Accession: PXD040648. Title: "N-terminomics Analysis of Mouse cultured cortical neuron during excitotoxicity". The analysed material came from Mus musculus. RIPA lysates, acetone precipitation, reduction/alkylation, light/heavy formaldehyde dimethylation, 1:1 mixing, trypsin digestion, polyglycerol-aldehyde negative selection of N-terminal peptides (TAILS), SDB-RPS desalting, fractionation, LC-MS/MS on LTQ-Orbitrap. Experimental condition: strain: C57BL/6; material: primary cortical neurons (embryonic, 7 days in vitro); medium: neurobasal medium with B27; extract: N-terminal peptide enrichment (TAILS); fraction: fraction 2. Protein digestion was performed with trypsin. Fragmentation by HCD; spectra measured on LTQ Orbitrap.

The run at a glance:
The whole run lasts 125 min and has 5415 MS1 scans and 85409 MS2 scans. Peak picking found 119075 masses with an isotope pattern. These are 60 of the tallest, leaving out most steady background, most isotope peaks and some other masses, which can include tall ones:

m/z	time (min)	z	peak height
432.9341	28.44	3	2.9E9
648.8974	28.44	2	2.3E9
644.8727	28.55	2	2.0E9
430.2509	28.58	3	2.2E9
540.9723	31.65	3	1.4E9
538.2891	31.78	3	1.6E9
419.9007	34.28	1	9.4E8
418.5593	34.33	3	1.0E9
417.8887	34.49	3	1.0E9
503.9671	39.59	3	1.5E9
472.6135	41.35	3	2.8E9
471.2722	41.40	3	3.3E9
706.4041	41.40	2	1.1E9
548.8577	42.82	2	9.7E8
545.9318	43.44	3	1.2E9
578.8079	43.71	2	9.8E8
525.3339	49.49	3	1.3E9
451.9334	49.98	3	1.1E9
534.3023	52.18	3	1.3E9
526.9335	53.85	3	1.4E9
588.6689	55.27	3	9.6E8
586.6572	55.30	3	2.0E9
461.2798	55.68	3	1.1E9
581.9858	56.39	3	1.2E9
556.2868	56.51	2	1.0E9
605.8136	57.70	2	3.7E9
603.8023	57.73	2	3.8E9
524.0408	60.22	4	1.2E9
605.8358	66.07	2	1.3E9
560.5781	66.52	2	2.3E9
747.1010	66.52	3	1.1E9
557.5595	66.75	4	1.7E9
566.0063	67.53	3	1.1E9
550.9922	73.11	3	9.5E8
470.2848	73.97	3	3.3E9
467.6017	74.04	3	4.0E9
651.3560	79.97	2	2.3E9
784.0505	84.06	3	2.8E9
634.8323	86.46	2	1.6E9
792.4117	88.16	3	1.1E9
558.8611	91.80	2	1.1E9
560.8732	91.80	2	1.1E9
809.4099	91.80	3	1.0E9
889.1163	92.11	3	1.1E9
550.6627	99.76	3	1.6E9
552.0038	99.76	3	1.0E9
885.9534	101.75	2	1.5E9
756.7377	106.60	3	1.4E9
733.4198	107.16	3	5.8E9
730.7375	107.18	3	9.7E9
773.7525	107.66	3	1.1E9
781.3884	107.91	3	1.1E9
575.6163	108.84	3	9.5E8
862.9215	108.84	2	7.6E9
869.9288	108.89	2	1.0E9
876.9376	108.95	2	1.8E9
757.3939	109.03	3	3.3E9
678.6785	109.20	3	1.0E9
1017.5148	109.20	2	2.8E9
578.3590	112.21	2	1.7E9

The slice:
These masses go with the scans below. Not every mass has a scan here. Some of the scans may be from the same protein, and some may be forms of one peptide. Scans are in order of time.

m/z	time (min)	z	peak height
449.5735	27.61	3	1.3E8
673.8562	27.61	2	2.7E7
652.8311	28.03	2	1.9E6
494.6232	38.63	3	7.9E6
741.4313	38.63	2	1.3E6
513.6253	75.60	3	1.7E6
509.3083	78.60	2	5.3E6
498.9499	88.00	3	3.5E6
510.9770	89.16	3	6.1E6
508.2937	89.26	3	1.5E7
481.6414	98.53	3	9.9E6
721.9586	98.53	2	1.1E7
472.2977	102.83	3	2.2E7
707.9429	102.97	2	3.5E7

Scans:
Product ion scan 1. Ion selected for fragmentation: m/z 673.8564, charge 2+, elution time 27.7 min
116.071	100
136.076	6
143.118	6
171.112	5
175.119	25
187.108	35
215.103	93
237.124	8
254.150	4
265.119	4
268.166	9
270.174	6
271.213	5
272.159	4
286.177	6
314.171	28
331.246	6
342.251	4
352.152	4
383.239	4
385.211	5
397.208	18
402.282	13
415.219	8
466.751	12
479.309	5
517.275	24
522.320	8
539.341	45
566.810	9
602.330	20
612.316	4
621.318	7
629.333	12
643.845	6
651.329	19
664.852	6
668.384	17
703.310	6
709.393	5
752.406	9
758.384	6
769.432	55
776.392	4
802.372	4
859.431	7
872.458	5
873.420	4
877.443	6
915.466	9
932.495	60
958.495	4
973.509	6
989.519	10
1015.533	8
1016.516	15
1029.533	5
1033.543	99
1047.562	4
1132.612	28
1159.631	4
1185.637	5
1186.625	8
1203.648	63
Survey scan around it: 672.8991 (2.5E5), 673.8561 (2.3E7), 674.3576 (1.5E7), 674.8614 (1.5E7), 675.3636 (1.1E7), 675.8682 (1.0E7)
Leading candidate: (me2)-DAVTYTEHAK(me2)R (confidence 90%)
Assignments: 116.071: a1, 136.076: imm Y, 143.118: AV-CO internal, 171.112: AV internal, 175.119: y1, 187.108: a2, 215.103: b2, 237.124: TY-CO internal, 254.150: AVT-H2O internal, 265.119: TY internal, 272.159: AVT internal, 286.177: a3, 314.171: b3, 331.246: y2, 397.208: b4-H2O, 402.282: y3, 415.219: b4, 466.751: y7²⁺, 517.275: y8²⁺, 522.320: y4-NH3, 539.341: y4, 566.810: y9²⁺, 602.330: y10²⁺, 664.852: parent-H2O²⁺, 668.384: y5, 752.406: y6-NH3, 769.432: y6, 915.466: y7-NH3, 932.495: y7, 1015.533: y8-H2O, 1016.516: y8-NH3, 1033.543: y8, 1132.612: y9, 1185.637: y10-H2O, 1186.625: y10-NH3, 1203.648: y10

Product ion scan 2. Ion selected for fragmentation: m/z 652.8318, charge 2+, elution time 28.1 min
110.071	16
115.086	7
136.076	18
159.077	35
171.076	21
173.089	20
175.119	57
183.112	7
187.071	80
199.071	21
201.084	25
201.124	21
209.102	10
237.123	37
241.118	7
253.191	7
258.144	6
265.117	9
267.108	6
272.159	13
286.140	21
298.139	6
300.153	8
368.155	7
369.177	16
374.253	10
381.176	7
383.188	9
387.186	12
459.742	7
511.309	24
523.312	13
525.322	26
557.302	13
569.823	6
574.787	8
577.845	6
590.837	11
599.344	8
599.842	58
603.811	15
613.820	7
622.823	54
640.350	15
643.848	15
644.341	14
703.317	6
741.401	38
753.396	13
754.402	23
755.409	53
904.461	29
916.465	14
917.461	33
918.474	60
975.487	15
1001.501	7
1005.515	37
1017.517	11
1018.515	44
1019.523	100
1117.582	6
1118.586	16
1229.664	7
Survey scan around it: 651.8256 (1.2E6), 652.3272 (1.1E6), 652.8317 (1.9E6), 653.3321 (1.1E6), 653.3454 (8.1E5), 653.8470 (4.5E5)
Leading candidate: DAVTYTE(me)HAKR (confidence 30%); else DAVTYTEHAK(me)R (confidence 5%)
Assignments (best match): 110.071: imm H, 136.076: imm Y, 159.077: a2, 175.119: y1, 183.112: VT-H2O internal, 187.071: b2, 201.124: VT internal, 209.102: HA internal, 237.123: TY-CO internal, 258.144: a3, 265.117: TY internal, 272.159: AVT internal, 286.140: b3, 369.177: b4-H2O, 374.253: y3, 387.186: b4, 459.742: y7²⁺, 511.309: y4, 755.409: y6, 918.474: y7, 1001.501: y8-H2O, 1019.523: y8, 1118.586: y9

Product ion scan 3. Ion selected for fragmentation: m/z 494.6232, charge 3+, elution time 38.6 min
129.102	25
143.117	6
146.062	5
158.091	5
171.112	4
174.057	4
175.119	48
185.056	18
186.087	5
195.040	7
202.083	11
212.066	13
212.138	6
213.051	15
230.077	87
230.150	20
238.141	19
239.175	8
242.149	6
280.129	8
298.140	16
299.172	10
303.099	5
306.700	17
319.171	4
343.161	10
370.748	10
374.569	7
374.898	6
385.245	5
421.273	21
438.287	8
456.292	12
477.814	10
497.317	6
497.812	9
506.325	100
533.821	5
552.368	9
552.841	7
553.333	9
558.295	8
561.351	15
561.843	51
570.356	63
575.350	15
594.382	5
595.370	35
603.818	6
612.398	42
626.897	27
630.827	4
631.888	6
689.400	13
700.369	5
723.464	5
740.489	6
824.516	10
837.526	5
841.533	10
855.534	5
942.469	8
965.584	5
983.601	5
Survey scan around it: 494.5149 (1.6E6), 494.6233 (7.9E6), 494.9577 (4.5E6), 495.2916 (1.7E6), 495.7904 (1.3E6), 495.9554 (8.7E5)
Leading candidate: DNIQGITKPAIRR (confidence 99%)
Assignments: 143.117: GI-CO internal, 158.091: y1-NH3, 171.112: GI internal, 175.119: y1, 186.087: QG internal, 202.083: a2, 212.066: b2-H2O, 212.138: TK-H2O internal, 213.051: b2-NH3, 230.077: b2, 230.150: TK internal, 242.149: IQ internal, 299.172: IQG internal, 306.700: y5²⁺, 343.161: b3, 370.748: y6²⁺, 421.273: y7²⁺, 477.814: y8²⁺, 497.317: y9-H2O²⁺, 497.812: y9-NH3²⁺, 506.325: y9²⁺, 561.351: y10-H2O²⁺, 561.843: y10-NH3²⁺, 570.356: y10²⁺, 595.370: y5-NH3, 612.398: y5, 626.897: y11²⁺, 723.464: y6-NH3, 740.489: y6, 824.516: y7-NH3, 841.533: y7

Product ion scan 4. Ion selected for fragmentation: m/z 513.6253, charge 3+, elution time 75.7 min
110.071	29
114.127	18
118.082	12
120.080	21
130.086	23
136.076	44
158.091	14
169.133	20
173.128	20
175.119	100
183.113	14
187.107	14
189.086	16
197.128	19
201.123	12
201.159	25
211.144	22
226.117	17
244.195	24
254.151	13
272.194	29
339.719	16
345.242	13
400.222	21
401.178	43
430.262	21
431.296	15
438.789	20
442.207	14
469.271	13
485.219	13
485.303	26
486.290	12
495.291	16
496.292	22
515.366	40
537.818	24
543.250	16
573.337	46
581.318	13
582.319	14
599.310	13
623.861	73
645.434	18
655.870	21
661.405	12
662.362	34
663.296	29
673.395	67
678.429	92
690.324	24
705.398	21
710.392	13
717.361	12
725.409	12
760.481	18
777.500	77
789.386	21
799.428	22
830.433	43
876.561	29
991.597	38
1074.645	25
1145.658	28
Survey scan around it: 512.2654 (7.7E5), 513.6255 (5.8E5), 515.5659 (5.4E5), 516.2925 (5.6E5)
Leading candidate: (me2)-TVTAM(ox)DVVYALK(me2)R (confidence 90%)
Assignments: 130.086: b1, 136.076: imm Y, 158.091: y1-NH3, 175.119: y1, 201.159: a2, 211.144: b2-H2O, 339.719: y5²⁺, 438.789: y7²⁺, 496.292: y8²⁺, 515.366: y4, 623.861: y11-CH4SO²⁺, 655.870: y11²⁺, 661.405: y5-NH3, 663.296: b6, 673.395: y12-CH4SO²⁺, 678.429: y5, 705.398: y12²⁺, 760.481: y6-NH3, 777.500: y6, 876.561: y7, 991.597: y8

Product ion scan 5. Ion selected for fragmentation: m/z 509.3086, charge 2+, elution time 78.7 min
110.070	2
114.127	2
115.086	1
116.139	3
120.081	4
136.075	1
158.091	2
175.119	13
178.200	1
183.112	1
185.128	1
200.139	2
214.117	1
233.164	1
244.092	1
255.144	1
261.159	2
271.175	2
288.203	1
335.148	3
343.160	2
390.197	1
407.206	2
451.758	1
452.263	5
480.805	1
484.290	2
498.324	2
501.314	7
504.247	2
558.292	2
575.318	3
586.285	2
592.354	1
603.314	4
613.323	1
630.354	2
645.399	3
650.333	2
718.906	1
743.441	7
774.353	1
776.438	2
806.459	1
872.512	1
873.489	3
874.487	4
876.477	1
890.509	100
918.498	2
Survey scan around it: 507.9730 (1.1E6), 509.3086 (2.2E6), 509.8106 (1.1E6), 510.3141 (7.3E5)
Leading candidate: (me2)-VFLENVIR (confidence 90%)
Assignments: 120.081: imm F, 158.091: y1-NH3, 175.119: y1, 214.117: NV internal, 233.164: FL-CO internal, 244.092: EN internal, 261.159: FL internal, 271.175: y2-NH3, 288.203: y2, 343.160: ENV internal, 484.290: y4-NH3, 501.314: y4, 504.247: FLEN internal, 630.354: y5, 743.441: y6, 873.489: y7-NH3, 874.487: y7-NH3+i, 890.509: y7

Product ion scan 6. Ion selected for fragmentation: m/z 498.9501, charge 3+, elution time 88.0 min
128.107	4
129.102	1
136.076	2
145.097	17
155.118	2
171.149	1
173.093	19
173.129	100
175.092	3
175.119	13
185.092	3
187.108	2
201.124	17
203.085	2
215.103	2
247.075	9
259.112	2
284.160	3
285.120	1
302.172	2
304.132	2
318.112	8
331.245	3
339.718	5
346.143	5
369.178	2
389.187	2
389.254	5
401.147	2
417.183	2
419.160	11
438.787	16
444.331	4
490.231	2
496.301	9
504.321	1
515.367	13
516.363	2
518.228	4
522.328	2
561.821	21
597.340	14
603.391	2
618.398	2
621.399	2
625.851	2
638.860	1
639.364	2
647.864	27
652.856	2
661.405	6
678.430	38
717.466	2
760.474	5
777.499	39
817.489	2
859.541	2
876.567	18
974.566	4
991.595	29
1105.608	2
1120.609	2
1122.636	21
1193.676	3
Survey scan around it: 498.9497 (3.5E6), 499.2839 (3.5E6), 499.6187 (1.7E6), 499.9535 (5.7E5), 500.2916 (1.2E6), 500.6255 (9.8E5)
Relative to scan 4, this peptide measures about 44.03 Da lighter. The peaks in common include scan 4's y4, y5, y5²⁺, y6, y7, y7²⁺, y8 and y8²⁺.
Leading candidate: TVTAMDVVYALK(me2)R (confidence 90%)
Assignments: 136.076: imm Y, 145.097: TA-CO internal, 173.093: TA internal, 173.129: a2, 175.092: AM-CO internal, 175.119: y1, 187.108: DV-CO internal, 201.124: b2, 203.085: AM internal, 215.103: DV internal, 247.075: MD internal, 284.160: b3-H2O, 302.172: b3, 304.132: TAM internal, 318.112: AMD internal, 331.245: y2, 339.718: y5²⁺, 346.143: MDV internal, 389.254: y6²⁺, 417.183: AMDV internal, 419.160: TAMD internal, 438.787: y7²⁺, 444.331: y3, 496.301: y8²⁺, 504.321: YALK(me2) internal, 515.367: y4, 561.821: y9²⁺, 597.340: y10²⁺, 638.860: y11-H2O²⁺, 639.364: y11-H2O²⁺+i, 647.864: y11²⁺, 661.405: y5-NH3, 678.430: y5, 760.474: y6-NH3, 777.499: y6, 859.541: y7-NH3, 876.567: y7, 974.566: y8-NH3, 991.595: y8, 1105.608: y9-NH3, 1122.636: y9, 1193.676: y10

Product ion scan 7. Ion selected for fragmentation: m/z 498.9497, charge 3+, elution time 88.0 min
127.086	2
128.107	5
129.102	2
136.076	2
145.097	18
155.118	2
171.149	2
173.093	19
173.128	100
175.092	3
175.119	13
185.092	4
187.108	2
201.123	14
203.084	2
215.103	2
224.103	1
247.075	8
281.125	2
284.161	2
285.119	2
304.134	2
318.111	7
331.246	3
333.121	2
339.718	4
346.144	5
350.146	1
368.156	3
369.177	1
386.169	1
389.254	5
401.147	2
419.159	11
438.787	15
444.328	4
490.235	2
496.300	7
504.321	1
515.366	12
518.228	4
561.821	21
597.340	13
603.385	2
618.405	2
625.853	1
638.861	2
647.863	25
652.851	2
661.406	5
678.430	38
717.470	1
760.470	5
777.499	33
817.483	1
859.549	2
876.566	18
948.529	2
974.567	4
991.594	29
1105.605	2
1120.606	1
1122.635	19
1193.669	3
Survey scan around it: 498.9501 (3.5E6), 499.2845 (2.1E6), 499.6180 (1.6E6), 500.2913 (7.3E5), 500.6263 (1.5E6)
The same precursor as scan 6 and at about the same time. Shared peaks include scan 6's y7²⁺, y8, y8²⁺, y9, y9²⁺, y10, y10²⁺ and y11²⁺.
Leading candidate: TVTAMDVVYALK(me2)R (confidence 90%)
Assignments: 136.076: imm Y, 145.097: TA-CO internal, 173.093: TA internal, 173.128: a2, 175.092: AM-CO internal, 175.119: y1, 187.108: DV-CO internal, 201.123: b2, 203.084: AM internal, 215.103: DV internal, 247.075: MD internal, 284.161: b3-H2O, 304.134: TAM internal, 318.111: AMD internal, 331.246: y2, 339.718: y5²⁺, 346.144: MDV internal, 389.254: y6²⁺, 419.159: TAMD internal, 438.787: y7²⁺, 444.328: y3, 496.300: y8²⁺, 504.321: YALK(me2) internal, 515.366: y4, 561.821: y9²⁺, 597.340: y10²⁺, 638.861: y11-H2O²⁺, 647.863: y11²⁺, 661.406: y5-NH3, 678.430: y5, 760.470: y6-NH3, 777.499: y6, 876.566: y7, 974.567: y8-NH3, 991.594: y8, 1105.605: y9-NH3, 1122.635: y9, 1193.669: y10

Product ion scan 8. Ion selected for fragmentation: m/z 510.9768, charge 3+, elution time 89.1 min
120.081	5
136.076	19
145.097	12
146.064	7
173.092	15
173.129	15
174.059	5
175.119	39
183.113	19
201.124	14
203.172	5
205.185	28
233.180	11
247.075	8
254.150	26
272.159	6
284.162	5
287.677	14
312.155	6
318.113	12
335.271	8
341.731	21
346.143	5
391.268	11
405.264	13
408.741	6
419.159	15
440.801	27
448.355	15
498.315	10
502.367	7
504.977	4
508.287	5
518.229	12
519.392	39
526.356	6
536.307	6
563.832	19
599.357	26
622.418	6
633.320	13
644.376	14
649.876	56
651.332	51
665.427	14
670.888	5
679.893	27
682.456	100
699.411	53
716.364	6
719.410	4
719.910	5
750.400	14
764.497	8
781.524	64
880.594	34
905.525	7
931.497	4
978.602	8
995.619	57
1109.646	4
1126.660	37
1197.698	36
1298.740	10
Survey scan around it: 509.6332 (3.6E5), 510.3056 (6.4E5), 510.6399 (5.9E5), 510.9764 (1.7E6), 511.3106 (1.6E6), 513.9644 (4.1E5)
Leading candidate: (me2+4)-TVTAMDVVYALK(me2+4)R (confidence 90%)
Assignments: 136.076: imm Y, 145.097: TA-CO internal, 173.092: TA internal, 173.129: VT-CO internal, 175.119: y1, 183.113: VT-H2O internal, 201.124: VT internal, 205.185: a2, 233.180: b2, 247.075: MD internal, 254.150: VTA-H2O internal, 272.159: VTA internal, 318.113: AMD internal, 335.271: y2, 341.731: y5²⁺, 346.143: MDV internal, 391.268: y6²⁺, 405.264: b4, 419.159: TAMD internal, 440.801: y7²⁺, 448.355: y3, 498.315: y8²⁺, 502.367: y4-NH3, 504.977: parent-H2O³⁺, 519.392: y4, 536.307: b5, 563.832: y9²⁺, 599.357: y10²⁺, 633.320: b6-H2O, 649.876: y11²⁺, 651.332: b6, 665.427: y5-NH3, 682.456: y5, 699.411: y12²⁺, 750.400: b7, 764.497: y6-NH3, 781.524: y6, 880.594: y7, 978.602: y8-NH3, 995.619: y8, 1126.660: y9, 1197.698: y10, 1298.740: y11

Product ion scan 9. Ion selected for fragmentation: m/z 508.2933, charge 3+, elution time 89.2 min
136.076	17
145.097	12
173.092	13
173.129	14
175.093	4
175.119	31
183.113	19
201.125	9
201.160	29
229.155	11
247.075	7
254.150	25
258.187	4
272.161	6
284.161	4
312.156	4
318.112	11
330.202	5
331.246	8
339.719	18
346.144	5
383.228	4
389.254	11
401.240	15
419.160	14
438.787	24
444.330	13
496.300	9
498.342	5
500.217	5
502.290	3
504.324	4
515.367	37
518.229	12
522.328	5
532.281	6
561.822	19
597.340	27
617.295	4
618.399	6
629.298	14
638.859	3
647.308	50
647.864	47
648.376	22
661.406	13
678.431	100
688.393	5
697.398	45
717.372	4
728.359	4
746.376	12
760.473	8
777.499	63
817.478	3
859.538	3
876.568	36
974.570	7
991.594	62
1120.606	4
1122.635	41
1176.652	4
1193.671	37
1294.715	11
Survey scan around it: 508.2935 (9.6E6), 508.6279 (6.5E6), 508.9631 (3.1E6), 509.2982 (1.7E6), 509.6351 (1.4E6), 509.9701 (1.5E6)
Compared with scan 6, the neutral mass is about 28.03 Da heavier. The peaks in common include scan 6's y7²⁺, y8, y8²⁺, y9, y9²⁺, y10, y10²⁺ and y11²⁺. Shifted by that mass: scan 6's b2 to 229.155, b3 to 330.202.
Leading candidate: (me2)-TVTAMDVVYALK(me2)R (confidence 90%)
Assignments: 136.076: imm Y, 145.097: TA-CO internal, 173.092: TA internal, 173.129: VT-CO internal, 175.119: y1, 183.113: VT-H2O internal, 201.125: VT internal, 201.160: a2, 229.155: b2, 247.075: MD internal, 254.150: VTA-H2O internal, 258.187: y4²⁺, 272.161: VTA internal, 318.112: AMD internal, 330.202: b3, 331.246: y2, 339.719: y5²⁺, 346.144: MDV internal, 383.228: b4-H2O, 389.254: y6²⁺, 401.240: b4, 419.160: TAMD internal, 438.787: y7²⁺, 444.330: y3, 496.300: y8²⁺, 498.342: y4-NH3, 502.290: parent-H2O³⁺, 515.367: y4, 532.281: b5, 561.822: y9²⁺, 597.340: y10²⁺, 629.298: b6-H2O, 638.859: y11-H2O²⁺, 647.308: b6, 647.864: y11²⁺, 661.406: y5-NH3, 678.431: y5, 688.393: y12-H2O²⁺, 697.398: y12²⁺, 728.359: b7-H2O, 746.376: b7, 760.473: y6-NH3, 777.499: y6, 859.538: y7-NH3, 876.568: y7, 974.570: y8-NH3, 991.594: y8, 1122.635: y9, 1176.652: y10-NH3, 1193.671: y10, 1294.715: y11

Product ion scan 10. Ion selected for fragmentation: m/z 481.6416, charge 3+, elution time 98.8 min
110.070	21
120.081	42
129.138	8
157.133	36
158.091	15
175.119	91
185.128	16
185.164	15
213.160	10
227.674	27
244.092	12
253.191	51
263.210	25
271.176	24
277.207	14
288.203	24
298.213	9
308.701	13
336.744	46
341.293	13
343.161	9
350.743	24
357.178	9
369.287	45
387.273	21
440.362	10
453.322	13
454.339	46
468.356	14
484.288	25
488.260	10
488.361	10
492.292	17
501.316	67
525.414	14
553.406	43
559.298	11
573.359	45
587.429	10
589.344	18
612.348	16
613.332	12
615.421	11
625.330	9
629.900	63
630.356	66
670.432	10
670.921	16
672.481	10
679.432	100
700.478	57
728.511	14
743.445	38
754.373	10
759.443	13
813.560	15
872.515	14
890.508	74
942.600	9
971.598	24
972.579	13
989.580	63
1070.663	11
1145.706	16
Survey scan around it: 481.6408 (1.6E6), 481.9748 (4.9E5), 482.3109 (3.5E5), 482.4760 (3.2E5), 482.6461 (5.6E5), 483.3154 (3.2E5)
Against scan 5, the neutral mass is about 425.30 Da heavier. The peaks in common include that scan's y1, y2, y4, y5, y6 and y7.
Leading candidate: (me2)-GVLK(me2)VFLENVIR (confidence 90%)
Assignments: 120.081: imm F, 157.133: a2, 158.091: y1-NH3, 175.119: y1, 185.128: b2, 185.164: VL-CO internal, 213.160: VL internal, 227.674: b4²⁺, 244.092: EN internal, 271.176: y2-NH3, 277.207: b5²⁺, 288.203: y2, 298.213: b3, 343.161: ENV internal, 350.743: b6²⁺, 357.178: LEN internal, 369.287: VLK(me2) internal, 387.273: y3, 454.339: b4, 468.356: VLK(me2)V internal, 484.288: y4-NH3, 501.316: y4, 525.414: a5, 553.406: b5, 573.359: y9²⁺, 612.348: y5-H2O, 613.332: y5-NH3, 629.900: y10²⁺, 630.356: y5, 670.432: y11-H2O²⁺, 670.921: y11-NH3²⁺, 672.481: a6, 679.432: y11²⁺, 700.478: b6, 743.445: y6, 813.560: b7, 890.508: y7, 942.600: b8, 989.580: y8, 1145.706: y9

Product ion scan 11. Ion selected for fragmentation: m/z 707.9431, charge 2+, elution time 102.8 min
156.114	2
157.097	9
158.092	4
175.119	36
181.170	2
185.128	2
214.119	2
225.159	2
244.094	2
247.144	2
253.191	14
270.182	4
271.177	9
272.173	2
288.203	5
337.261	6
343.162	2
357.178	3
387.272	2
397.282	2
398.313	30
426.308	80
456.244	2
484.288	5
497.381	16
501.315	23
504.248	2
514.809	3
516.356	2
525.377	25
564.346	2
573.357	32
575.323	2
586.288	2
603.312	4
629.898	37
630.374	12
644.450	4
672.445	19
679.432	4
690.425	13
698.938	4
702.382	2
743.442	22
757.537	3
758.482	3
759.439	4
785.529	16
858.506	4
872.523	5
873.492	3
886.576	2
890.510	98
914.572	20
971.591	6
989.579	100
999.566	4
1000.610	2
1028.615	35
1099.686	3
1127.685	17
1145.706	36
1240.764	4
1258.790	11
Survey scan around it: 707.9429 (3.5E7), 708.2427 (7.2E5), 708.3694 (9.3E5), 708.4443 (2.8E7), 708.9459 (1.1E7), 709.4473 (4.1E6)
Against scan 10, the neutral mass is about 28.03 Da lighter. Shared peaks include scan 10's y4, y6, y7, y8, y9, y9²⁺, y10²⁺ and y11²⁺. Moved by the same mass: that scan's b2 to 157.097, b3 to 270.182, b4 to 426.308, b5 to 525.377, b6 to 672.445.
Leading candidate: GVLK(me2)VFLENVIR (confidence 90%)
Assignments: 157.097: b2, 158.092: y1-NH3, 175.119: y1, 214.119: NV internal, 244.094: EN internal, 247.144: VF internal, 270.182: b3, 271.177: y2-NH3, 288.203: y2, 343.162: ENV internal, 357.178: LEN internal, 387.272: y3, 398.313: a4, 426.308: b4, 456.244: LENV internal, 484.288: y4-NH3, 497.381: a5, 501.315: y4, 504.248: FLEN internal, 514.809: b9²⁺, 516.356: LK(me2)VF internal, 525.377: b5, 564.346: b10²⁺, 573.357: y9²⁺, 629.898: y10²⁺, 644.450: a6, 672.445: b6, 679.432: y11²⁺, 698.938: parent-H2O²⁺, 743.442: y6, 757.537: a7, 785.529: b7, 873.492: y7-NH3, 886.576: a8, 890.510: y7, 914.572: b8, 989.579: y8, 1028.615: b9, 1099.686: a10, 1127.685: b10, 1145.706: y9, 1240.764: b11, 1258.790: y10

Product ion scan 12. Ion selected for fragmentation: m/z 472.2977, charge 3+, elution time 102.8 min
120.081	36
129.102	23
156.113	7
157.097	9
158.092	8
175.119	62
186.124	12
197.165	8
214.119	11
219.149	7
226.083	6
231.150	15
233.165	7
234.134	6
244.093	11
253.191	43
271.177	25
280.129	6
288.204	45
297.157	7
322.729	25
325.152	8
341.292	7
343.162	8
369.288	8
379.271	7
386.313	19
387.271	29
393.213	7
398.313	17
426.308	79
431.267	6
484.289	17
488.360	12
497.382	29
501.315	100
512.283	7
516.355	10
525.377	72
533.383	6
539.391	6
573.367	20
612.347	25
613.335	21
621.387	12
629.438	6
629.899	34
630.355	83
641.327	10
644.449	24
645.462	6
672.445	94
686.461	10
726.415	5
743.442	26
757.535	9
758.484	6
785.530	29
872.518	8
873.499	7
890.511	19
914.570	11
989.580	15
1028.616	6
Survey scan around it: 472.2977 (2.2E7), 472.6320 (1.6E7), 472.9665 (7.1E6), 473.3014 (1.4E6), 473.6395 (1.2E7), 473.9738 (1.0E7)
The same neutral mass as scan 11, in a different charge state and at about the same time. The peaks in common include that scan's y1, y2, y3, y4, y6, y7, y8 and y10²⁺.
Leading candidate: GVLK(me2)VFLENVIR (confidence 90%)
Assignments: 120.081: imm F, 129.102: a2, 157.097: b2, 158.092: y1-NH3, 175.119: y1, 186.124: NV-CO internal, 214.119: NV internal, 226.083: EN-H2O internal, 244.093: EN internal, 271.177: y2-NH3, 288.204: y2, 325.152: ENV-H2O internal, 343.162: ENV internal, 369.288: VLK(me2) internal, 387.271: y3, 398.313: a4, 426.308: b4, 484.289: y4-NH3, 497.382: a5, 501.315: y4, 516.355: LK(me2)VF internal, 525.377: b5, 612.347: y5-H2O, 613.335: y5-NH3, 621.387: y10-NH3²⁺, 629.899: y10²⁺, 630.355: y5, 644.449: a6, 672.445: b6, 726.415: y6-NH3, 743.442: y6, 757.535: a7, 785.530: b7, 890.511: y7, 914.570: b8, 989.580: y8, 1028.616: b9

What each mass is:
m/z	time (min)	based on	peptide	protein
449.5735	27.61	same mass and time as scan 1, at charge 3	(me2)-DAVTYTEHAK(me2)R	H4c1
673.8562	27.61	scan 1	(me2)-DAVTYTEHAK(me2)R	H4c1
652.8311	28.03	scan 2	DAVTYTE(me)HAKR (only a guess)	H4c1, if the peptide is right
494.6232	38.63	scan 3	DNIQGITKPAIRR	H4c1
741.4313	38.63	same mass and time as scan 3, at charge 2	DNIQGITKPAIRR	H4c1
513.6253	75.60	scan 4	(me2)-TVTAM(ox)DVVYALK(me2)R	H4c1
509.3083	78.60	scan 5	(me2)-VFLENVIR	H4c1
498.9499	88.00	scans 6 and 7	TVTAMDVVYALK(me2)R	H4c1
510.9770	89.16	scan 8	(me2+4)-TVTAMDVVYALK(me2+4)R	H4c1
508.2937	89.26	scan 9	(me2)-TVTAMDVVYALK(me2)R	H4c1
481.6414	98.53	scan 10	(me2)-GVLK(me2)VFLENVIR	H4c1
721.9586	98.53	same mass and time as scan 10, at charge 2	(me2)-GVLK(me2)VFLENVIR	H4c1
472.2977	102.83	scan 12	GVLK(me2)VFLENVIR	H4c1
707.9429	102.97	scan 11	GVLK(me2)VFLENVIR	H4c1

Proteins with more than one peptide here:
- Scans 1, 3, 4, 5, 6, 7, 8, 9, 10, 11 and 12: 5 peptides of Histone H4 (H4c1, P62806). These scans cover residues 25-37, 57-79 and 81-93 of its 103 residues. Scan 2 may belong here too.